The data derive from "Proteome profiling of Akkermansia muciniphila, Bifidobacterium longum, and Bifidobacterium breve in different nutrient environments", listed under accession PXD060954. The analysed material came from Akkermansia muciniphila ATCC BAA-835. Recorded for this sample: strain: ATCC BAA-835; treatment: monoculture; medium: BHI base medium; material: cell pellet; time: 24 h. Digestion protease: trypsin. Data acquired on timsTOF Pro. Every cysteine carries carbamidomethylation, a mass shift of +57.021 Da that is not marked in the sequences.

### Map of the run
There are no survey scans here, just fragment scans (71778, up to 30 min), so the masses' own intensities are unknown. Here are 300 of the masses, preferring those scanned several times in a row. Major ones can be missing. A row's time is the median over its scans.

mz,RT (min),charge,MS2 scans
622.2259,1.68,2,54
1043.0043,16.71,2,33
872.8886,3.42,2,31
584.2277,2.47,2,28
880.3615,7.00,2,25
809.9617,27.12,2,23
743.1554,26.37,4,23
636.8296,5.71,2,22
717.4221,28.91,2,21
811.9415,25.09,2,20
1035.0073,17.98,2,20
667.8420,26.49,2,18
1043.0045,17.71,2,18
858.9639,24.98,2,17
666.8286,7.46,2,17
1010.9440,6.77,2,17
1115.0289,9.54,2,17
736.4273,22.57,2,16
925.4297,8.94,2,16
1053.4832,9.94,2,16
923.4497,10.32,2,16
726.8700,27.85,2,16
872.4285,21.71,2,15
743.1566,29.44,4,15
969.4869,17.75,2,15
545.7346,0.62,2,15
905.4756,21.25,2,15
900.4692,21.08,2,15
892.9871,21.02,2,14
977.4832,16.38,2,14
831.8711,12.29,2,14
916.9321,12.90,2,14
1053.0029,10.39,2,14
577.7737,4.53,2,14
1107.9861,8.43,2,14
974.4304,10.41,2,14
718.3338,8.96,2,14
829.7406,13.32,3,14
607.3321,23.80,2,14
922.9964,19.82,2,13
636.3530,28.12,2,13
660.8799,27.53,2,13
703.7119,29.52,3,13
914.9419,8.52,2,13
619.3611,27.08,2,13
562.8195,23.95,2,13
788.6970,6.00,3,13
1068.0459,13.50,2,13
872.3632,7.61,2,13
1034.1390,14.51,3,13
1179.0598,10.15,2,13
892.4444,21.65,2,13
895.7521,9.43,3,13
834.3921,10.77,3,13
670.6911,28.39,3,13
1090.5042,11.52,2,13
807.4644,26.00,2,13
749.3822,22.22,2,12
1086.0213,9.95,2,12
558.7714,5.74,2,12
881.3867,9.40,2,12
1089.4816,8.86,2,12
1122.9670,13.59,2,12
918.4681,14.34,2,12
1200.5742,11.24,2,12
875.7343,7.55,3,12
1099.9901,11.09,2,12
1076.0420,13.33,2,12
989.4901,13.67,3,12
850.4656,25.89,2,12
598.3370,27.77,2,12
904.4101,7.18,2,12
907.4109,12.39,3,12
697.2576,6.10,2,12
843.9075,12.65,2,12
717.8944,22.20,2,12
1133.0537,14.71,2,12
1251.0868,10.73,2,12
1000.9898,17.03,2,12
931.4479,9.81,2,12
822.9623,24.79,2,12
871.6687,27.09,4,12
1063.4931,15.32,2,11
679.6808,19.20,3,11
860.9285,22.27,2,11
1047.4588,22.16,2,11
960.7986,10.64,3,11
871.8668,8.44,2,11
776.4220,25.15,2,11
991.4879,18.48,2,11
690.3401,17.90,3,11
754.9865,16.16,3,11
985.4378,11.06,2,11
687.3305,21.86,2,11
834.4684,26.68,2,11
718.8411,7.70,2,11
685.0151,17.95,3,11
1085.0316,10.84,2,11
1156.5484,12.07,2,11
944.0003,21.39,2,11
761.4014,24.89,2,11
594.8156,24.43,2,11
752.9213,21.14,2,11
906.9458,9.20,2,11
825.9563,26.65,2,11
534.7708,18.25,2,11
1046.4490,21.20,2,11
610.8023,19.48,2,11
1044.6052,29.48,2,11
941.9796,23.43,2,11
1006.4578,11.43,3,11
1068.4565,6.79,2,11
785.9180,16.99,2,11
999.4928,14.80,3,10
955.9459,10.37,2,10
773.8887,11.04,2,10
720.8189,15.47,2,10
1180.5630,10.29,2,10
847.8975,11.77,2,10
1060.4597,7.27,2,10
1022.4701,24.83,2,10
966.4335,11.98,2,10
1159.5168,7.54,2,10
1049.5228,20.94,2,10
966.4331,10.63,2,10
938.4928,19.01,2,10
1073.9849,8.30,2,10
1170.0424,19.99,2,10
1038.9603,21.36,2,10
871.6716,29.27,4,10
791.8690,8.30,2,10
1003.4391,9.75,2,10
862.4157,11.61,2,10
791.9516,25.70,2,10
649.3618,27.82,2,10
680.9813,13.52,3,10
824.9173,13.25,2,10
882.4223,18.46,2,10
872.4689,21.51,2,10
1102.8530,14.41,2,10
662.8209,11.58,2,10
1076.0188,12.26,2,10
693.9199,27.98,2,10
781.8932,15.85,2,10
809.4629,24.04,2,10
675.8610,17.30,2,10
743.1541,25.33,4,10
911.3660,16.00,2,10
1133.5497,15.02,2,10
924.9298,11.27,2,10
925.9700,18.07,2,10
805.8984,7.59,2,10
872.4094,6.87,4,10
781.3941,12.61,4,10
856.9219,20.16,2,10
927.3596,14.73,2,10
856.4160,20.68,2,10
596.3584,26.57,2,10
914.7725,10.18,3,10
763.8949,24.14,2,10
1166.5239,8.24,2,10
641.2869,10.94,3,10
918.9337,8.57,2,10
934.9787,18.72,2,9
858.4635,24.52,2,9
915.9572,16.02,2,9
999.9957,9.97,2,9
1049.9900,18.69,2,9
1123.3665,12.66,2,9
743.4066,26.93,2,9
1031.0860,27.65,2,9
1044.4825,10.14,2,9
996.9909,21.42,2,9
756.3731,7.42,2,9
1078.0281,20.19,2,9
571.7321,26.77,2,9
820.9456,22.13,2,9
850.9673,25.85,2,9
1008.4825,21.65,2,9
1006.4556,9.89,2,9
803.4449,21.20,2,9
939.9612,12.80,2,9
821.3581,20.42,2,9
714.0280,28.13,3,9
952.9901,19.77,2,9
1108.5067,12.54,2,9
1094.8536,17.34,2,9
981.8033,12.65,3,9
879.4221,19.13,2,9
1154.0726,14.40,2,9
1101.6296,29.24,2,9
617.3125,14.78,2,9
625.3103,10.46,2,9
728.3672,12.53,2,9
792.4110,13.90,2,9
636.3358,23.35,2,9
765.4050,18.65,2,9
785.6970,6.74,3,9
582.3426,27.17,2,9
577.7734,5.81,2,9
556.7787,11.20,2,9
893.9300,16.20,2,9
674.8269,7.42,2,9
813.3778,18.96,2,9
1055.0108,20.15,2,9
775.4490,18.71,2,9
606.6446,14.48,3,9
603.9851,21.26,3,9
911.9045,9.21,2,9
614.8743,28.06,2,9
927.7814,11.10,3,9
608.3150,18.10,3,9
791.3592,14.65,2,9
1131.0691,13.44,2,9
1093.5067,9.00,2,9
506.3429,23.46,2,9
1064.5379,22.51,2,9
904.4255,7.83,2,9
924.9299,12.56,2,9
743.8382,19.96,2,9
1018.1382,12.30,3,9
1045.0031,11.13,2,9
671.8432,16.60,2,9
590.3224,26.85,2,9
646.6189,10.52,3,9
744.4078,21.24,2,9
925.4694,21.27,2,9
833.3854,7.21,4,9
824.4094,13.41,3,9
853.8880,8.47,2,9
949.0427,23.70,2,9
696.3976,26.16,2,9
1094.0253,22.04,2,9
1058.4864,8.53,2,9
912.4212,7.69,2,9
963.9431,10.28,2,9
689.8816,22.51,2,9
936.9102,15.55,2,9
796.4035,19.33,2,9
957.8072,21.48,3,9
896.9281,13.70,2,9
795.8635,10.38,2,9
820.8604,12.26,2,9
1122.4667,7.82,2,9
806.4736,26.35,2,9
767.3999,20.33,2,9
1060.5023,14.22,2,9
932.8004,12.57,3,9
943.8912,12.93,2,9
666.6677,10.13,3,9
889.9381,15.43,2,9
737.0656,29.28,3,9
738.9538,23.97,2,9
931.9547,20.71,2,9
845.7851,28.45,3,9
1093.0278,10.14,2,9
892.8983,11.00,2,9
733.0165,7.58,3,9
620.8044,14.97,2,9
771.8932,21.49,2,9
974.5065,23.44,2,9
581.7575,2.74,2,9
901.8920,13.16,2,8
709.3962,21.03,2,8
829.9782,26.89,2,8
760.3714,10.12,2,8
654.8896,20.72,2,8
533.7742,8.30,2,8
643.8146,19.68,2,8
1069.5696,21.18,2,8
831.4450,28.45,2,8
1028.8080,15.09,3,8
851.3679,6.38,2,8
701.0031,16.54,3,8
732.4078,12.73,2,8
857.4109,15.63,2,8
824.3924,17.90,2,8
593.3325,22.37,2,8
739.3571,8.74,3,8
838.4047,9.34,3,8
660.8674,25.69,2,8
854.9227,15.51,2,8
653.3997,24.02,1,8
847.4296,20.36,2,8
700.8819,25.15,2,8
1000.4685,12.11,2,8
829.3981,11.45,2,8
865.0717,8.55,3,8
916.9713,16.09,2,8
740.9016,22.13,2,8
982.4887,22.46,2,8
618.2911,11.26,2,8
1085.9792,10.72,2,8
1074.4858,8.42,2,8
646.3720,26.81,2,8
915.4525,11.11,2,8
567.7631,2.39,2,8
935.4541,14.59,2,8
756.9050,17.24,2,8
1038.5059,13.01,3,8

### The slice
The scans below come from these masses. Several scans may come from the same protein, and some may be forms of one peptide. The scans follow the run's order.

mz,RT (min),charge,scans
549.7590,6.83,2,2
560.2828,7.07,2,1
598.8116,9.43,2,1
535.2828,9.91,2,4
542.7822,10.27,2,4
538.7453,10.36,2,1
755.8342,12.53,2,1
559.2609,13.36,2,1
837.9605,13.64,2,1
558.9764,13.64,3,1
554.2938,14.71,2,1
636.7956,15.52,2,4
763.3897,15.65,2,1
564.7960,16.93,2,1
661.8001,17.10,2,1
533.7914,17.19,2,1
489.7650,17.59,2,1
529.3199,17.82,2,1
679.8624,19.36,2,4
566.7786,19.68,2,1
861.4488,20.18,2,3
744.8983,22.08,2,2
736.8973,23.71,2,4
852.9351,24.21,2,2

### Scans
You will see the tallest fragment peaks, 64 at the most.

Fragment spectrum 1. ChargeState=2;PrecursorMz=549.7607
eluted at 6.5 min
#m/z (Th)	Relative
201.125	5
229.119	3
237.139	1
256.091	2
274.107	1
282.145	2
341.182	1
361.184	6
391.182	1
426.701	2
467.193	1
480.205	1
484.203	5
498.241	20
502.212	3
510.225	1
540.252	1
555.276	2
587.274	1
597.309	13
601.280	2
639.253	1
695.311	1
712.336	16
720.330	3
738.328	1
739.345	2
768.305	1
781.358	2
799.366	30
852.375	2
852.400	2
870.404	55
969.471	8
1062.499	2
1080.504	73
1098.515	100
Peak annotations: 361.184 = y(3) +EGR, 498.241 = y(4) +H, 597.309 = y(5) +V, 712.336 = y(6) +D, 799.366 = y(7) +S, 870.404 = y(8) +A, 969.471 = y(9) +V, 229.119 = b(2) +EV, 502.212 = b(5) +ASD, 601.280 = b(6) +V, 695.311 = y(6)-NH3, 781.358 = y(7)-H2O, 391.182 = y(7)-H2O++, 852.400 = y(8)-H2O, 426.701 = y(8)-H2O++, 282.145 = b(3)-H2O, 484.203 = b(5)-H2O, 720.330 = b(7)-H2O, 201.125 = a(2), 1098.515 = prec
Match: EVASDVHEGR (secure, 99%)
Source protein: Alpha-N-acetylglucosaminidase (Amuc_1220, B2URG0)

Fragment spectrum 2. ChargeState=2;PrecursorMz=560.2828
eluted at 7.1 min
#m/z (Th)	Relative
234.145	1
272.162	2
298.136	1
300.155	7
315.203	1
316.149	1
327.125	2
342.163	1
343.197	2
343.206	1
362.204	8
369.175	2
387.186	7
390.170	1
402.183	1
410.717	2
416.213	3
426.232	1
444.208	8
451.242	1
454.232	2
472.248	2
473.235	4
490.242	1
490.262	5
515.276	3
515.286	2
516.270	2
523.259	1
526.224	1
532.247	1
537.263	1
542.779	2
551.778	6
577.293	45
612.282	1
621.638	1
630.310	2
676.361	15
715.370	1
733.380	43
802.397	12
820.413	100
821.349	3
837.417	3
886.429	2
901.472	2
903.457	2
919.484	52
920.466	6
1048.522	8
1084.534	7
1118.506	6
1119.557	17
Peak annotations: 234.145 = y(2) +SK, 362.204 = y(4) +GA, 490.262 = y(5) +Q, 577.293 = y(6) +S, 676.361 = y(7) +V, 733.380 = y(8) +G, 820.413 = y(9) +S, 410.717 = y(9)++, 919.484 = y(10) +V, 1048.522 = y(11) +E, 300.155 = b(3) +AEV, 387.186 = b(4) +S, 444.208 = b(5) +G, 630.310 = b(7) +VS, 886.429 = b(10) +QGA, 472.248 = y(5)-H2O, 473.235 = y(5)-NH3, 715.370 = y(8)-H2O, 802.397 = y(9)-H2O, 901.472 = y(10)-H2O, 451.242 = y(10)-H2O++, 369.175 = b(4)-H2O, 272.162 = a(3), 416.213 = a(5), 551.778 = prec-NH3++, 1119.557 = prec, 316.149 = internal EVS, 343.197 = internal VSGV
Match: AEVSGVSQGASK (secure, 99%)
Source protein: Alpha-N-acetylglucosaminidase (Amuc_1220, B2URG0)

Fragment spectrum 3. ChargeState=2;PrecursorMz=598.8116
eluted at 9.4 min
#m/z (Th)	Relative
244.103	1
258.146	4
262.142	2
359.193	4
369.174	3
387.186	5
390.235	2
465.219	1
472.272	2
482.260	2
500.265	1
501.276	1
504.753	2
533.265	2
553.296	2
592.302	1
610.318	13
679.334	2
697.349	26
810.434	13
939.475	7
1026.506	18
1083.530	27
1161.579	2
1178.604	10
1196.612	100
Peak annotations: 262.142 = y(2) +DK, 390.235 = y(3) +K, 553.296 = y(4) +Y, 610.318 = y(5) +G, 697.349 = y(6) +S, 810.434 = y(7) +L, 939.475 = y(8) +E, 1026.506 = y(9) +S, 1083.530 = y(10) +G, 258.146 = b(3) +LGS, 387.186 = b(4) +E, 500.265 = b(5) +L, 592.302 = y(5)-H2O, 679.334 = y(6)-H2O, 504.753 = y(9)-H2O++, 533.265 = y(10)-H2O++, 369.174 = b(4)-H2O, 482.260 = b(5)-H2O, 359.193 = a(4), 472.272 = a(5), 1196.612 = prec
Match: LGSELSGYKDK (secure, 99%)
Source protein: Alpha-N-acetylglucosaminidase (Amuc_1220, B2URG0)

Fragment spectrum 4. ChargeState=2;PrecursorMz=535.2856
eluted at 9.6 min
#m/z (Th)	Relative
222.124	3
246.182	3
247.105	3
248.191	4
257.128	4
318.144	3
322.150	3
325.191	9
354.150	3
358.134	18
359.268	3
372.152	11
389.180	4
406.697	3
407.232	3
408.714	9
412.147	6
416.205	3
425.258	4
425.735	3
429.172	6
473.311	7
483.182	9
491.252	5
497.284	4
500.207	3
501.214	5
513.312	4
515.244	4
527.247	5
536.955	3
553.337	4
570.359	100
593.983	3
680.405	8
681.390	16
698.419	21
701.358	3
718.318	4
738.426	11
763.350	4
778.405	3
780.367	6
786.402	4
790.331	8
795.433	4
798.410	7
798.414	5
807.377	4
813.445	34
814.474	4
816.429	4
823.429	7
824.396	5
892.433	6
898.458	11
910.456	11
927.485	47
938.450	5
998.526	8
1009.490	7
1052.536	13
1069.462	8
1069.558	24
Peak annotations: 246.182 = y(2) +VK, 359.268 = y(3) +L, 473.311 = y(4) +N, 570.359 = y(5) +P, 698.419 = y(6) +Q, 813.445 = y(7) +D, 407.232 = y(7)++, 927.485 = y(8) +N, 998.526 = y(9) +A, 257.128 = b(3) +AAN, 372.152 = b(4) +D, 500.207 = b(5) +Q, 824.396 = b(8) +PNL, 553.337 = y(5)-NH3, 681.390 = y(6)-NH3, 795.433 = y(7)-H2O, 910.456 = y(8)-NH3, 491.252 = y(9)-NH3++, 483.182 = b(5)-NH3, 807.377 = b(8)-NH3, 1069.558 = prec, 358.134 = internal NDQ, 429.172 = internal ANDQ
Match: AANDQPNLVK (secure, 99%)
Source protein: Alpha-N-acetylglucosaminidase (Amuc_1220, B2URG0)

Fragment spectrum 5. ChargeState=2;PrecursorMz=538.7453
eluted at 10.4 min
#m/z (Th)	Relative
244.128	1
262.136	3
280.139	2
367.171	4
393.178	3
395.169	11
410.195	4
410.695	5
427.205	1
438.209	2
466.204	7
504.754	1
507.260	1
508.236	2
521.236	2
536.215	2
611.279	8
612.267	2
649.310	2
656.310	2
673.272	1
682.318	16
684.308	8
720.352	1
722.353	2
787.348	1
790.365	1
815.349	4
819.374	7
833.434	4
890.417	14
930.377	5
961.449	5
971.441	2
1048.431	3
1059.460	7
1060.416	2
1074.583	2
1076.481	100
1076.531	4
Peak annotations: 262.136 = y(2) +DK, 393.178 = y(3) +M, 611.279 = y(5) +AF, 682.318 = y(6) +A, 819.374 = y(7) +H, 410.195 = y(7)++, 890.417 = y(8) +A, 961.449 = y(9) +A, 395.169 = b(4), 466.204 = b(5) +A, 684.308 = b(7) +AF, 815.349 = b(8) +M, 930.377 = b(9) +D, 244.128 = y(2)-H2O, 367.171 = a(4), 438.209 = a(5), 656.310 = a(7), 787.348 = a(8), 1076.481 = prec, 280.139 = internal AAH, 427.205 = internal HAAF
Match: DAAHAAFMDK (secure, 99%)
Source protein: Alpha-N-acetylglucosaminidase (Amuc_1220, B2URG0)

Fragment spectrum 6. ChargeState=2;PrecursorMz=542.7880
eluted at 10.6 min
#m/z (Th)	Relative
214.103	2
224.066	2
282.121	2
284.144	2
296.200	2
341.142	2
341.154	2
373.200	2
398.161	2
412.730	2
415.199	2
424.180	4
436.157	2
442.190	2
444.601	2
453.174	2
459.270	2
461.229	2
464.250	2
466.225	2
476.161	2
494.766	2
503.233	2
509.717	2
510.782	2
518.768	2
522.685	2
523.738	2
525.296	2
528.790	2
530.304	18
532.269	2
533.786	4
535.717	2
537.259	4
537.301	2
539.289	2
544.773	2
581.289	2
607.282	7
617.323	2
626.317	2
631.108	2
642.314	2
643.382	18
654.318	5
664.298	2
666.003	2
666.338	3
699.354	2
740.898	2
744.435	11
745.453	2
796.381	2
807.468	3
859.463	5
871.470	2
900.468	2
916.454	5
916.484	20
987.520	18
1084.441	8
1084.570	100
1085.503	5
Peak annotations: 459.270 = y(4), 530.304 = y(5) +A, 643.382 = y(6) +L, 744.435 = y(7) +T, 859.463 = y(8) +D, 916.484 = y(9) +G, 987.520 = y(10) +A, 341.142 = b(4), 442.190 = b(5) +T, 626.317 = b(7) +LA, 424.180 = b(5)-H2O, 537.259 = b(6)-H2O, 533.786 = prec-H2O++, 1084.570 = prec
Match: PAGDTLAVANR (secure, 99%)
Source protein: Alpha-N-acetylglucosaminidase (Amuc_1220, B2URG0)

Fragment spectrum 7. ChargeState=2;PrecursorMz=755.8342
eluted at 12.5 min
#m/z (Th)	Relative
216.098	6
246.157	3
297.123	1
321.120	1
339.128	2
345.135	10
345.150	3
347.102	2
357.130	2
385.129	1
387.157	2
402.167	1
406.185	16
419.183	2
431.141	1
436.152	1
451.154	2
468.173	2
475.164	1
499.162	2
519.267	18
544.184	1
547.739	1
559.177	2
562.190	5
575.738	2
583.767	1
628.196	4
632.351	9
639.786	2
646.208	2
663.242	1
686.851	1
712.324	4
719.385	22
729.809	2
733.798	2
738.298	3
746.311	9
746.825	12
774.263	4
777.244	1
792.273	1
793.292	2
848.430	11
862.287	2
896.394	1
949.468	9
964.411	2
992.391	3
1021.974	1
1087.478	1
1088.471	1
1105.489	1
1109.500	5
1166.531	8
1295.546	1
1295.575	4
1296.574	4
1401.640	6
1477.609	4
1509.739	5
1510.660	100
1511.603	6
Peak annotations: 246.157 = y(2) +AR, 406.185 = y(3) +C, 519.267 = y(4) +I, 632.351 = y(5) +I, 719.385 = y(6) +S, 848.430 = y(7) +E, 949.468 = y(8) +T, 1109.500 = y(9) +C, 1166.531 = y(10) +G, 583.767 = y(10)++, 1295.575 = y(11) +E, 712.324 = y(12)++ +Q, 216.098 = b(2) +SQ, 345.135 = b(3) +E, 402.167 = b(4) +G, 562.190 = b(5) +C, 663.242 = b(6) +T, 792.273 = b(7) +E, 992.391 = b(9) +SI, 1105.489 = b(10) +I, 639.786 = y(11)-NH3++, 385.129 = b(4)-NH3, 544.184 = b(5)-H2O, 646.208 = b(6)-NH3, 774.263 = b(7)-H2O, 862.287 = b(8)-NH3, 1087.478 = b(10)-H2O, 1088.471 = b(10)-NH3, 746.825 = prec-H2O++, 1510.660 = prec, 347.102 = internal EGC, 475.164 = internal QEGC, 1296.574 = y(11) isotope
Match: SQEGCTESIICAR (secure, 99%)
Source protein: Alpha-N-acetylglucosaminidase (Amuc_1220, B2URG0)

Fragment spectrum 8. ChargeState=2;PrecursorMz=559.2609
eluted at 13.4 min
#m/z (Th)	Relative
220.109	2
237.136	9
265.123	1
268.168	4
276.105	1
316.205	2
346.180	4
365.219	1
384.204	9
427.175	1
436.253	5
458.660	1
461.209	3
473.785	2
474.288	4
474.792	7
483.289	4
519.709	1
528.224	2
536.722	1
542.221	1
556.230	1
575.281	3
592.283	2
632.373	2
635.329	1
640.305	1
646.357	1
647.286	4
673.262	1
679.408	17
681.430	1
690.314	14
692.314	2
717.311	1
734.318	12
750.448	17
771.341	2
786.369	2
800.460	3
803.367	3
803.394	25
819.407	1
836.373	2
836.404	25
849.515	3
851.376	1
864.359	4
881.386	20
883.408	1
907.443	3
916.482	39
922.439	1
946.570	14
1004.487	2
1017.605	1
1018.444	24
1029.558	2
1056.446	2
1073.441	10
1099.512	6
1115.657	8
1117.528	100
Peak annotations: 461.209 = y(4), 647.286 = y(5) +W, 734.318 = y(6) +S, 881.386 = y(7) +F, 1018.444 = y(8) +H, 237.136 = b(2) +VH, 384.204 = b(3) +F, 864.359 = y(7)-NH3
Match: VHFSWNGDR (secure, 99%)
Source protein: Alpha-N-acetylglucosaminidase (Amuc_1220, B2URG0) (or a close relative)

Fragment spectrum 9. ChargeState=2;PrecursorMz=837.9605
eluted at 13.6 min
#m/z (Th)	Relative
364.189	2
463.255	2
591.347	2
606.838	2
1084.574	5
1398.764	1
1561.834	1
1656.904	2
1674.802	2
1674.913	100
Peak annotations: 1084.574 = y(11), 606.838 = y(12)++ +K, 1398.764 = y(14) +SV, 1561.834 = y(15) +Y, 364.189 = b(3) +IYS, 463.255 = b(4) +V, 591.347 = b(5) +K, 1674.913 = prec
Match: IYSVKPAGDTLAVANR (probable, 90%)
Source protein: Alpha-N-acetylglucosaminidase (Amuc_1220, B2URG0)

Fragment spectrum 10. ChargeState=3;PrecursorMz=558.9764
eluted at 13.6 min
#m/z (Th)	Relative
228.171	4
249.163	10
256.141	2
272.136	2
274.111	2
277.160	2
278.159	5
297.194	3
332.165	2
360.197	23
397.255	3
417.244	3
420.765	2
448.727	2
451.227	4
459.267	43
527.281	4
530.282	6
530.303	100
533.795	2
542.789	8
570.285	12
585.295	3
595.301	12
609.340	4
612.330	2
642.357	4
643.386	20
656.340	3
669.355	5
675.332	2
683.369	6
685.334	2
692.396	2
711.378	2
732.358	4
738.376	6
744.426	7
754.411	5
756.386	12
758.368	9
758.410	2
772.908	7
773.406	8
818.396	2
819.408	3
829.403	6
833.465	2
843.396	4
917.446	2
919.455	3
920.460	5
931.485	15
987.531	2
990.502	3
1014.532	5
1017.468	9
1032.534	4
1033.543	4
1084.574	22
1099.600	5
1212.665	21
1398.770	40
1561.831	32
Same neutral mass as scan 9, at another charge and at about the same time. Recurring here: scan 9's y(11), y(14) and y(15).
Peak annotations: 360.197 = y(3) +ANR, 459.267 = y(4) +V, 530.303 = y(5) +A, 643.386 = y(6) +L, 744.426 = y(7) +T, 987.531 = y(10) +AGD, 1084.574 = y(11) +P, 542.789 = y(11)++, 1212.665 = y(12) +K, 1398.770 = y(14) +SV, 1561.831 = y(15) +Y, 931.485 = b(9), 1032.534 = b(10) +T, 272.136 = y(2)-NH3, 772.908 = y(15)-NH3++, 1014.532 = b(10)-H2O, 249.163 = a(2), 228.171 = internal VK, 773.406 = y(15)-NH3++ isotope, 1033.543 = b(10) isotope
Match: IYSVKPAGDTLAVANR (secure, 99%)
Source protein: Alpha-N-acetylglucosaminidase (Amuc_1220, B2URG0)

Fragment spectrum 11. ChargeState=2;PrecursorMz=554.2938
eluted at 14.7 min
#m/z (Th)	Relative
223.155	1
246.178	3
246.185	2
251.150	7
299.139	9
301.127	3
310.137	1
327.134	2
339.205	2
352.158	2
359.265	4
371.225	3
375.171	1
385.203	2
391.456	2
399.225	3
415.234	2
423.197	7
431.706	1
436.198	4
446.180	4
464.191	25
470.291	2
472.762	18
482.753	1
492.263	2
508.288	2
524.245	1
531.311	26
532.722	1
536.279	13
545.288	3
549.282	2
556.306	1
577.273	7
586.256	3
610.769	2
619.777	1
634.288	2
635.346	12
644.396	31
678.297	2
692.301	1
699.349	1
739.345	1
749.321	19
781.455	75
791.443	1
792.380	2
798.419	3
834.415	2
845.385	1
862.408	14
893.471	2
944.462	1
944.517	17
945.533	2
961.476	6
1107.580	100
Peak annotations: 246.178 = y(2) +VK, 359.265 = y(3) +I, 531.311 = y(5) +GD, 644.396 = y(6) +L, 781.455 = y(7) +H, 944.517 = y(8) +Y, 472.762 = y(8)++, 327.134 = b(2) +YY, 464.191 = b(3) +H, 577.273 = b(4) +L, 749.321 = b(6) +GD, 862.408 = b(7) +I, 431.706 = b(7)++, 961.476 = b(8) +V, 446.180 = b(3)-H2O, 299.139 = a(2), 436.198 = a(3), 549.282 = a(4), 834.415 = a(7), 545.288 = prec-H2O++, 1107.580 = prec, 223.155 = internal HL-CO, 251.150 = internal HL, 301.127 = internal YH, 399.225 = internal LGDI, 423.197 = internal HLGD
Match: YYHLGDIVK (secure, 99%)
Source protein: Alpha-N-acetylglucosaminidase (Amuc_1220, B2URG0)

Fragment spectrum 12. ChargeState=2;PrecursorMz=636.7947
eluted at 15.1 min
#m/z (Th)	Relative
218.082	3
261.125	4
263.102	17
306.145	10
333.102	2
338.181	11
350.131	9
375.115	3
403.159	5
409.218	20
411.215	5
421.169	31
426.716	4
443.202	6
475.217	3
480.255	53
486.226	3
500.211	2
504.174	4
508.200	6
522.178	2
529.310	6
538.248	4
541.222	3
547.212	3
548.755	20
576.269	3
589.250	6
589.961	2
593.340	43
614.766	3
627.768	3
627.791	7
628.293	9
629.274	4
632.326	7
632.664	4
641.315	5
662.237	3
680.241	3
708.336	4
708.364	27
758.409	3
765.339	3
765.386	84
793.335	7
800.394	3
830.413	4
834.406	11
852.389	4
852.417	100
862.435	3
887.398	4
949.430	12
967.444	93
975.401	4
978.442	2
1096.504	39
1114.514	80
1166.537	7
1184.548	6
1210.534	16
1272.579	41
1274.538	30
Peak annotations: 338.181 = y(2) +YR, 409.218 = y(3) +A, 480.255 = y(4) +A, 593.340 = y(5) +L, 708.364 = y(6) +D, 765.386 = y(7) +G, 852.417 = y(8) +S, 426.716 = y(8)++, 967.444 = y(9) +D, 1114.514 = y(10) +F, 306.145 = b(3) +SAF, 421.169 = b(4) +D, 508.200 = b(5) +S, 680.241 = b(7) +GD, 793.335 = b(8) +L, 834.406 = y(8)-H2O, 949.430 = y(9)-H2O, 475.217 = y(9)-H2O++, 1096.504 = y(10)-H2O, 548.755 = y(10)-H2O++, 403.159 = b(4)-H2O, 547.212 = b(6)-H2O, 662.237 = b(7)-H2O, 765.339 = a(8), 627.791 = prec-H2O++, 1272.579 = prec, 263.102 = internal FD, 350.131 = internal FDS, 375.115 = internal DSGD, 628.293 = prec-H2O++ isotope
Match: SAFDSGDLAAYR (secure, 99%)
Source protein: Alpha-N-acetylglucosaminidase (Amuc_1220, B2URG0)

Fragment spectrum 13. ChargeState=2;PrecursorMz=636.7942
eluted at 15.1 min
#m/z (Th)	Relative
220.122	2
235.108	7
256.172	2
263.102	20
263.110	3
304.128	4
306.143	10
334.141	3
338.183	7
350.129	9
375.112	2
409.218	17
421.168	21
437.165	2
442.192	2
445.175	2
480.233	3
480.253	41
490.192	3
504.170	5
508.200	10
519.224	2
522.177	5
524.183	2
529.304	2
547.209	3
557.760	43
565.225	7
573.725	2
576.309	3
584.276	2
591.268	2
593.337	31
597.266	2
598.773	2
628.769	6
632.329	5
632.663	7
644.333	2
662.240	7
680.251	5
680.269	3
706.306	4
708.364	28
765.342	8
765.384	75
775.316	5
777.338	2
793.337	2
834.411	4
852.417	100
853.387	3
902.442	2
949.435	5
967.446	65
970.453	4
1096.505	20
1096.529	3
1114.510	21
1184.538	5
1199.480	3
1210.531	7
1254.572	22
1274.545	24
Same precursor as scan 12 and at about the same time. Recurring here: scan 12's y(3), y(4), y(5), y(6), y(7), y(8), y(9) and y(10).
Peak annotations: 338.183 = y(2) +YR, 409.218 = y(3) +A, 480.253 = y(4) +A, 593.337 = y(5) +L, 708.364 = y(6) +D, 765.384 = y(7) +G, 852.417 = y(8) +S, 967.446 = y(9) +D, 1114.510 = y(10) +F, 557.760 = y(10)++, 306.143 = b(3) +SAF, 421.168 = b(4) +D, 508.200 = b(5) +S, 565.225 = b(6) +G, 680.251 = b(7) +D, 793.337 = b(8) +L, 576.309 = y(5)-NH3, 834.411 = y(8)-H2O, 949.435 = y(9)-H2O, 1096.505 = y(10)-H2O, 584.276 = y(11)-H2O++, 490.192 = b(5)-H2O, 547.209 = b(6)-H2O, 662.240 = b(7)-H2O, 775.316 = b(8)-H2O, 765.342 = a(8), 235.108 = internal AY, 263.102 = internal FD, 334.141 = internal AFD, 375.112 = internal DSGD
Match: SAFDSGDLAAYR (secure, 99%)
Source protein: Alpha-N-acetylglucosaminidase (Amuc_1220, B2URG0)

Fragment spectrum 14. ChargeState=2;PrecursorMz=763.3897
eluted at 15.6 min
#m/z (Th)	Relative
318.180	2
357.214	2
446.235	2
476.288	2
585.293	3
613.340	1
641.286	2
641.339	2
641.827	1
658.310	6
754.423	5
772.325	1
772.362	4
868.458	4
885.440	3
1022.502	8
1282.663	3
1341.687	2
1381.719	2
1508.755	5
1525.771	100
Peak annotations: 318.180 = y(3) +GNK, 446.235 = y(4) +Q, 658.310 = y(6) +PD, 772.362 = y(7) +N, 885.440 = y(8) +L, 1022.502 = y(9) +H, 585.293 = y(10)++ +F, 1282.663 = y(11) +L, 641.827 = y(11)++, 1381.719 = y(12) +V, 357.214 = b(4), 641.339 = b(6) +FH, 754.423 = b(7) +L, 868.458 = b(8) +N, 641.286 = y(6)-NH3, 613.340 = a(6), 1525.771 = prec
Match: GSVLFHLNPDQGNK (secure, 99%)
Source protein: Alpha-N-acetylglucosaminidase (Amuc_1220, B2URG0)

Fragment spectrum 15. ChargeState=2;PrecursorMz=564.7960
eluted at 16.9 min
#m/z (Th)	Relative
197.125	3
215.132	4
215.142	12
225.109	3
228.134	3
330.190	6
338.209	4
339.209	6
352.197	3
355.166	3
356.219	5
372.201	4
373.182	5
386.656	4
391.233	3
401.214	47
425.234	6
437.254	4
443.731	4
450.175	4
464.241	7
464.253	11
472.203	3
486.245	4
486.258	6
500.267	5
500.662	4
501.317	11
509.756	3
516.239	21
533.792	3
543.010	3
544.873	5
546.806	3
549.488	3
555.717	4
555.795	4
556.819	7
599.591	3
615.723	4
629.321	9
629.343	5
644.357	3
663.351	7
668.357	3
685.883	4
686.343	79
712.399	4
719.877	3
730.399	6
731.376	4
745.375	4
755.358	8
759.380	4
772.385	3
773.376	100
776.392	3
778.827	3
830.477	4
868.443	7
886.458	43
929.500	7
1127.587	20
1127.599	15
Peak annotations: 401.214 = y(3) +PER, 516.239 = y(4) +D, 629.321 = y(5) +L, 686.343 = y(6) +G, 773.376 = y(7) +S, 886.458 = y(8) +L, 443.731 = y(8)++, 356.219 = b(3) +ELL, 500.267 = b(5) +SG, 755.358 = y(7)-H2O, 868.443 = y(8)-H2O, 338.209 = b(3)-H2O, 425.234 = b(4)-H2O, 215.142 = a(2), 555.795 = prec-H2O++
Match: ELLSGLDPER (secure, 99%)
Source protein: Alpha-N-acetylglucosaminidase (Amuc_1220, B2URG0)

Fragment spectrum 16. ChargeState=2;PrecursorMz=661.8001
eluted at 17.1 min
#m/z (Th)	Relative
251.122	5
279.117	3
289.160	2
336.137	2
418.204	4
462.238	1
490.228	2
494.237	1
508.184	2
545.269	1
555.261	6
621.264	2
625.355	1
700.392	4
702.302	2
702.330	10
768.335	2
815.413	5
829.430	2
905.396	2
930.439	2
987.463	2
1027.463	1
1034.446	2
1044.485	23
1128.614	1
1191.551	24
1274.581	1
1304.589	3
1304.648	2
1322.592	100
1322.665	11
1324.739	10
Peak annotations: 289.160 = y(3) +GGR, 418.204 = y(4) +E, 555.261 = y(5) +H, 702.330 = y(6) +F, 815.413 = y(7) +L, 930.439 = y(8) +D, 987.463 = y(9) +G, 494.237 = y(9)++, 1044.485 = y(10) +G, 1191.551 = y(11) +F, 279.117 = b(2) +MF, 336.137 = b(3) +G, 508.184 = b(5) +GD, 621.264 = b(6) +L, 768.335 = b(7) +F, 905.396 = b(8) +H, 1034.446 = b(9) +E, 1027.463 = y(10)-NH3, 251.122 = a(2), 1322.592 = prec
Match: MFGGDLFHEGGR (secure, 99%)
Source protein: Alpha-N-acetylglucosaminidase (Amuc_1220, B2URG0)

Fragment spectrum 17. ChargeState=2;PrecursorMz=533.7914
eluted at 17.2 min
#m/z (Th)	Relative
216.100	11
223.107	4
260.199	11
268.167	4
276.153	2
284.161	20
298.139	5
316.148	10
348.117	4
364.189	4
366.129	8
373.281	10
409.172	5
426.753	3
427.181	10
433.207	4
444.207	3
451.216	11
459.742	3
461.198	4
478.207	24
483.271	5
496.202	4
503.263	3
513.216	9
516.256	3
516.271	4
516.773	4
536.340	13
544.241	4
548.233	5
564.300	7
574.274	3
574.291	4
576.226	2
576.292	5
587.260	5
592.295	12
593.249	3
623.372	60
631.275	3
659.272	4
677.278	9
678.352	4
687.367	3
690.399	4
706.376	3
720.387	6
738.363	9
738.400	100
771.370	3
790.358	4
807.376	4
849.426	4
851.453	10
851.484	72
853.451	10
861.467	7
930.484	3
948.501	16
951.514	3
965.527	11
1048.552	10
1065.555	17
Peak annotations: 260.199 = y(2) +LK, 373.281 = y(3) +I, 536.340 = y(4) +Y, 623.372 = y(5) +S, 738.400 = y(6) +D, 851.484 = y(7) +L, 965.527 = y(8) +N, 483.271 = y(8)++, 216.100 = b(2) +TN, 444.207 = b(4) +LD, 807.376 = b(7) +SYI, 720.387 = y(6)-H2O, 948.501 = y(8)-NH3, 427.181 = b(4)-NH3, 677.278 = b(6)-NH3, 790.358 = b(7)-NH3, 298.139 = internal LDS-H2O, 316.148 = internal LDS, 348.117 = internal DSY-H2O, 364.189 = internal SYI, 366.129 = internal DSY
Match: TNLDSYILK (secure, 99%)
Source protein: Alpha-N-acetylglucosaminidase (Amuc_1220, B2URG0)

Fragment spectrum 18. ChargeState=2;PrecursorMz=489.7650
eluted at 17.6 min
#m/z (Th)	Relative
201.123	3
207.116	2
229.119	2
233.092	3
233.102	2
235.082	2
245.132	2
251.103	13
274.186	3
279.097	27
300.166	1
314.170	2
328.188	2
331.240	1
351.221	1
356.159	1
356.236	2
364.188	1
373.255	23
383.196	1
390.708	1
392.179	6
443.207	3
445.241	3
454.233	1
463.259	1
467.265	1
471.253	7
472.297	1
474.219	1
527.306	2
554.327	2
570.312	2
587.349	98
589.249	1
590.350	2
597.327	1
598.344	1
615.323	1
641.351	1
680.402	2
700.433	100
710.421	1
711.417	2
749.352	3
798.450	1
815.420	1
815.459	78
Peak annotations: 274.186 = y(2) +VR, 373.255 = y(3) +V, 587.349 = y(5) +VD, 700.433 = y(6) +L, 815.459 = y(7) +D, 279.097 = b(2) +YD, 392.179 = b(3) +L, 471.253 = y(4)-NH3, 251.103 = a(2), 364.188 = a(3), 201.123 = internal DL-CO, 229.119 = internal DL, 314.170 = internal VDV, 328.188 = internal DLV
Match: YDLVDVVR (secure, 99%)
Source protein: Alpha-N-acetylglucosaminidase (Amuc_1220, B2URG0)

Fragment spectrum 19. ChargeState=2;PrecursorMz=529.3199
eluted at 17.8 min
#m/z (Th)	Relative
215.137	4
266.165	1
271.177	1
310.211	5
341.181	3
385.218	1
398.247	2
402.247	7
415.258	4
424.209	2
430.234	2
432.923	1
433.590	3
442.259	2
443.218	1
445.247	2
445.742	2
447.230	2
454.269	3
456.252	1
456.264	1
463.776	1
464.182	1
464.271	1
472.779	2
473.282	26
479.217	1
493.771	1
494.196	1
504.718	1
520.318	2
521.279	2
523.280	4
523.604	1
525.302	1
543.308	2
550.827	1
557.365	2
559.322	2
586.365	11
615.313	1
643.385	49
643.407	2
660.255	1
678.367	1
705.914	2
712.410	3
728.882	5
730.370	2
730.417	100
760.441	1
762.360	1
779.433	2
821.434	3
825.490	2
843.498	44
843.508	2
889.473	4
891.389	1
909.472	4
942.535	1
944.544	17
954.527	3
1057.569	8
Peak annotations: 402.247 = y(4), 473.282 = y(5) +A, 586.365 = y(6) +I, 643.385 = y(7) +G, 730.417 = y(8) +S, 843.508 = y(9) +I, 944.544 = y(10) +T, 472.779 = y(10)++, 215.137 = b(2) +IT, 415.258 = b(4) +IS, 271.177 = y(2)-NH3, 385.218 = y(4)-NH3, 456.252 = y(5)-NH3, 712.410 = y(8)-H2O, 825.490 = y(9)-H2O, 463.776 = y(10)-H2O++, 464.271 = y(10)-NH3++, 310.211 = b(3)-H2O, 454.269 = b(5)-H2O, 520.318 = prec-H2O++
Match: ITISGIAGGIR (secure, 99%)
Source protein: Alpha-N-acetylglucosaminidase (Amuc_1220, B2URG0)

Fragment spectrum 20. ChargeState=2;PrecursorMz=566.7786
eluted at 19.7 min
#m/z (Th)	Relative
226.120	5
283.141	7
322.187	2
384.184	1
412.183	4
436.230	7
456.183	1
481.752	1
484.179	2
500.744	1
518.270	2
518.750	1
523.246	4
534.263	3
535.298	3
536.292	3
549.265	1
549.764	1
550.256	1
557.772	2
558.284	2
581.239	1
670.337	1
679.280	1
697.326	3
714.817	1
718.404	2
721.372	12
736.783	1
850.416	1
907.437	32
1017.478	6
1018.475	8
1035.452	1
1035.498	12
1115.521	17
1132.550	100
Peak annotations: 322.187 = y(2) +FR, 436.230 = y(3) +N, 535.298 = y(4) +V, 721.372 = y(5) +W, 850.416 = y(6) +E, 907.437 = y(7) +G, 1035.498 = y(8) +Q, 226.120 = b(2) +PQ, 283.141 = b(3) +G, 412.183 = b(4) +E, 697.326 = b(6) +WV, 518.270 = y(4)-NH3, 1017.478 = y(8)-H2O, 1018.475 = y(8)-NH3, 581.239 = b(5)-NH3, 384.184 = a(4), 557.772 = prec-H2O++, 1132.550 = prec
Match: PQGEWVNFR (secure, 99%)
Source protein: Alpha-N-acetylglucosaminidase (Amuc_1220, B2URG0)

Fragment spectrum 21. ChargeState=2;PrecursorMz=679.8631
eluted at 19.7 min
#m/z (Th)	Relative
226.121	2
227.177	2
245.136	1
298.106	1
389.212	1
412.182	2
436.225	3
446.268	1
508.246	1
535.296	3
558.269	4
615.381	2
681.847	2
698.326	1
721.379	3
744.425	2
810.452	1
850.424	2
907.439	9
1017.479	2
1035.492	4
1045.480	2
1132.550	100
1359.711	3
Against scan 20, the neutral mass is about 226.17 Da heavier. Shared peaks include that scan's y(3), y(4), y(5), y(6), y(7) and y(8).
Peak annotations: 436.225 = y(3) +NFR, 535.296 = y(4) +V, 721.379 = y(5) +W, 850.424 = y(6) +E, 907.439 = y(7) +G, 1035.492 = y(8) +Q, 1132.550 = y(9) +P, 227.177 = b(2) +LI, 1017.479 = y(8)-H2O, 558.269 = y(9)-NH3++, 412.182 = internal PQGE
Match: LIPQGEWVNFR (secure, 99%)
Source protein: Alpha-N-acetylglucosaminidase (Amuc_1220, B2URG0)

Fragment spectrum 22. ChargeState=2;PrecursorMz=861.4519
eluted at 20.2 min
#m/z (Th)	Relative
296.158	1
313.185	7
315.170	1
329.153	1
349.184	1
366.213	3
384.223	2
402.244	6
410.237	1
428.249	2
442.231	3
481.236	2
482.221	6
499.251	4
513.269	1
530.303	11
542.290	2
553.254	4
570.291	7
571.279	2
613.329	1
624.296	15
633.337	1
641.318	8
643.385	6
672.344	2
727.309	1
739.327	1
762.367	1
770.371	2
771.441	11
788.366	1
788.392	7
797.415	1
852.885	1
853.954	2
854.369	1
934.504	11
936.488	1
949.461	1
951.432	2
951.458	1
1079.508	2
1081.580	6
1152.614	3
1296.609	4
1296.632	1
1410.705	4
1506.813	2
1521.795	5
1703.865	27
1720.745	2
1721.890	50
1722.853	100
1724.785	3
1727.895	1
Peak annotations: 402.244 = y(3) +QVR, 530.303 = y(4) +Q, 643.385 = y(5) +L, 771.441 = y(6) +Q, 934.504 = y(7) +Y, 1081.580 = y(8) +F, 1152.614 = y(9) +A, 797.415 = y(14)++, 313.185 = b(3) +QAL, 384.223 = b(4) +A, 499.251 = b(5) +D, 570.291 = b(6) +A, 641.318 = b(7) +A, 788.392 = b(8) +F, 951.458 = b(9) +Y, 1079.508 = b(10) +Q, 513.269 = y(4)-NH3, 296.158 = b(3)-NH3, 366.213 = b(4)-H2O, 481.236 = b(5)-H2O, 482.221 = b(5)-NH3, 553.254 = b(6)-NH3, 624.296 = b(7)-NH3, 770.371 = b(8)-H2O, 542.290 = a(6), 613.329 = a(7), 1721.890 = prec
Match: QALADAAFYQLQQVR (secure, 99%)
Source protein: Alpha-N-acetylglucosaminidase (Amuc_1220, B2URG0)

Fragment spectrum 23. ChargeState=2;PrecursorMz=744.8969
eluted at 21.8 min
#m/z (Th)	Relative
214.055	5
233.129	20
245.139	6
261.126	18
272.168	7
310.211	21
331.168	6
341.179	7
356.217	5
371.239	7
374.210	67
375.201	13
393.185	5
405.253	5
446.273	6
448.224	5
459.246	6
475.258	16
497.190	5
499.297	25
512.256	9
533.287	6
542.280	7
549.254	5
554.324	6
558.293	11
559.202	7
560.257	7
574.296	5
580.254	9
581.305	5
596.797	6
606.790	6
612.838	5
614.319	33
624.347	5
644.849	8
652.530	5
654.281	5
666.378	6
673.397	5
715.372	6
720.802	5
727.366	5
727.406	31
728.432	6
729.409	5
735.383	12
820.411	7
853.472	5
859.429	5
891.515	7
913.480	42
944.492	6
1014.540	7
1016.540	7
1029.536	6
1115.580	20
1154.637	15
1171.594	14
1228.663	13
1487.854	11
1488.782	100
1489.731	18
Peak annotations: 272.168 = y(2) +PR, 371.239 = y(3) +V, 499.297 = y(4) +Q, 614.319 = y(5) +D, 727.406 = y(6) +I, 913.480 = y(7) +W, 1014.540 = y(8) +T, 1115.580 = y(9) +T, 558.293 = y(9)++, 1228.663 = y(10) +I, 261.126 = b(2) +M(+15.99)L, 374.210 = b(3) +I, 475.258 = b(4) +T, 310.211 = b(3)-CH4SO, 233.129 = a(2), 1488.782 = prec
Match: M(+15.99)LITTWIDQVPR (secure, 99%)
Source protein: Alpha-N-acetylglucosaminidase (Amuc_1220, B2URG0)

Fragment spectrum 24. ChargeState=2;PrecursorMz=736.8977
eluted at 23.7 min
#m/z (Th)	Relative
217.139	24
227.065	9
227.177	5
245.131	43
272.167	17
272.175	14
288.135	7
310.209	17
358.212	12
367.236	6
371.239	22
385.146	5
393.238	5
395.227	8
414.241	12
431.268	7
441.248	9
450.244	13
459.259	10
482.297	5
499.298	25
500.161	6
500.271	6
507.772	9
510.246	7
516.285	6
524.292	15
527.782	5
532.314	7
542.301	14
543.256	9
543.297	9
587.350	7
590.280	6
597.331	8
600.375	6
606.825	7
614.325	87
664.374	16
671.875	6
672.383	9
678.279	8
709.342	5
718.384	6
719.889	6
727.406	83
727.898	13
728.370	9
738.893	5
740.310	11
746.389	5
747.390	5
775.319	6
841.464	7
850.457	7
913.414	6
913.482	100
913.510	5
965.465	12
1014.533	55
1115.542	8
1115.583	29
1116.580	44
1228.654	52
Compared with scan 23, this peptide measures about 16.00 Da lighter. The peaks in common include that scan's y(3), y(4), y(5), y(6), y(7), y(8), y(9) and y(10). Shifted by that mass: scan 23's b(2) to 245.131, b(3) to 358.212, b(4) to 459.259.
Peak annotations: 272.175 = y(2) +PR, 371.239 = y(3) +V, 499.298 = y(4) +Q, 614.325 = y(5) +D, 727.406 = y(6) +I, 913.482 = y(7) +W, 1014.533 = y(8) +T, 507.772 = y(8)++, 1115.583 = y(9) +T, 1228.654 = y(10) +I, 245.131 = b(2) +ML, 358.212 = b(3) +I, 459.259 = b(4) +T, 746.389 = b(6) +TW, 441.248 = b(4)-H2O, 542.301 = b(5)-H2O, 728.370 = b(6)-H2O, 841.464 = b(7)-H2O, 217.139 = a(2), 431.268 = a(4), 727.898 = prec-H2O++, 227.177 = internal LI, 288.135 = internal TW, 543.256 = internal WIDQ
Match: MLITTWIDQVPR (secure, 99%)
Source protein: Alpha-N-acetylglucosaminidase (Amuc_1220, B2URG0)

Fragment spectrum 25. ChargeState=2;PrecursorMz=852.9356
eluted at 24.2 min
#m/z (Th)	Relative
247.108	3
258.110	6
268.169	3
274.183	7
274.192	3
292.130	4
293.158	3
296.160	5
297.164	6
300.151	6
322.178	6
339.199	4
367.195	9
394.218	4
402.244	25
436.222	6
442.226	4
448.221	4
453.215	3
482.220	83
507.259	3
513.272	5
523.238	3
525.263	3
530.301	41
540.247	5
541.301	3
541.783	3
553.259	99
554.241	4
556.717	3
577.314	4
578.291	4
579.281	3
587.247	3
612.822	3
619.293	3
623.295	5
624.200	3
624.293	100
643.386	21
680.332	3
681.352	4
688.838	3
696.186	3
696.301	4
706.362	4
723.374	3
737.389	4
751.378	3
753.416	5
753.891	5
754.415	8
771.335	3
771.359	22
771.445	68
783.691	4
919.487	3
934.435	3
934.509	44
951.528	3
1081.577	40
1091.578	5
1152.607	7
Compared with scan 22, this peptide measures about 17.03 Da lighter. The peaks in common include scan 22's y(3), y(4), y(5), y(6), y(7), y(8) and y(9). Moved by the same mass: that scan's b(3) to 296.160, b(4) to 367.195, b(5) to 482.220, b(6) to 553.259, b(7) to 624.293.
Peak annotations: 274.183 = y(2) +VR, 402.244 = y(3) +Q, 530.301 = y(4) +Q, 643.386 = y(5) +L, 771.445 = y(6) +Q, 934.509 = y(7) +Y, 1081.577 = y(8) +F, 541.301 = y(8)++, 1152.607 = y(9) +A, 296.160 = b(3) +(-17.03)-QAL, 367.195 = b(4) +A, 482.220 = b(5) +D, 553.259 = b(6) +A, 624.293 = b(7) +A, 771.359 = b(8) +F, 934.435 = b(9) +Y, 513.272 = y(4)-NH3, 754.415 = y(6)-NH3, 268.169 = a(3), 339.199 = a(4), 525.263 = a(6), 292.130 = internal YQ
Match: (-17.03)-QALADAAFYQLQQVR (secure, 99%)
Source protein: Alpha-N-acetylglucosaminidase (Amuc_1220, B2URG0)

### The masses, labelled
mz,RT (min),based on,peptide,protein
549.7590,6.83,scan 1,EVASDVHEGR,Alpha-N-acetylglucosaminidase (B2URG0)
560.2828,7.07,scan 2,AEVSGVSQGASK,Alpha-N-acetylglucosaminidase (B2URG0)
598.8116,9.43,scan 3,LGSELSGYKDK,Alpha-N-acetylglucosaminidase (B2URG0)
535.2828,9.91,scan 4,AANDQPNLVK,Alpha-N-acetylglucosaminidase (B2URG0)
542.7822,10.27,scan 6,PAGDTLAVANR,Alpha-N-acetylglucosaminidase (B2URG0)
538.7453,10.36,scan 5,DAAHAAFMDK,Alpha-N-acetylglucosaminidase (B2URG0)
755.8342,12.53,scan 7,SQEGCTESIICAR,Alpha-N-acetylglucosaminidase (B2URG0)
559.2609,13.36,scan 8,VHFSWNGDR,Alpha-N-acetylglucosaminidase (B2URG0) (or a close relative)
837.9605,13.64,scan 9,IYSVKPAGDTLAVANR,Alpha-N-acetylglucosaminidase (B2URG0)
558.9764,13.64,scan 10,IYSVKPAGDTLAVANR,Alpha-N-acetylglucosaminidase (B2URG0)
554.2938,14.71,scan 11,YYHLGDIVK,Alpha-N-acetylglucosaminidase (B2URG0)
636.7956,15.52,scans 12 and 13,SAFDSGDLAAYR,Alpha-N-acetylglucosaminidase (B2URG0)
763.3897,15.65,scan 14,GSVLFHLNPDQGNK,Alpha-N-acetylglucosaminidase (B2URG0)
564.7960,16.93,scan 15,ELLSGLDPER,Alpha-N-acetylglucosaminidase (B2URG0)
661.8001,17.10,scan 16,MFGGDLFHEGGR,Alpha-N-acetylglucosaminidase (B2URG0)
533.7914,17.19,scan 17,TNLDSYILK,Alpha-N-acetylglucosaminidase (B2URG0)
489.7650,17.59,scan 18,YDLVDVVR,Alpha-N-acetylglucosaminidase (B2URG0)
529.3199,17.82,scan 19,ITISGIAGGIR,Alpha-N-acetylglucosaminidase (B2URG0)
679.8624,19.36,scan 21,LIPQGEWVNFR,Alpha-N-acetylglucosaminidase (B2URG0)
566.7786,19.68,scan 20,PQGEWVNFR,Alpha-N-acetylglucosaminidase (B2URG0)
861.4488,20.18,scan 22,QALADAAFYQLQQVR,Alpha-N-acetylglucosaminidase (B2URG0)
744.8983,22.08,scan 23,M(+15.99)LITTWIDQVPR,Alpha-N-acetylglucosaminidase (B2URG0)
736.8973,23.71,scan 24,MLITTWIDQVPR,Alpha-N-acetylglucosaminidase (B2URG0)
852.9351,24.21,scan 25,(-17.03)-QALADAAFYQLQQVR,Alpha-N-acetylglucosaminidase (B2URG0)

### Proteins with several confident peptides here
- Scans 1, 2, 3, 4, 5, 6, 7, 8, 9, 10, 11, 12, 13, 14, 15, 16, 17, 18, 19, 20, 21, 22, 23, 24 and 25: 21 peptides of Alpha-N-acetylglucosaminidase (Amuc_1220, B2URG0). These scans cover residues 46-70, 93-101, 258-268, 301-312, 350-359, 408-418, 488-500, 517-525, 533-542, 548-582, 633-644, 684-693, 707-722, 794-803 and 822-842 of its 852 residues. 1 of the peptides could also come from a close relative.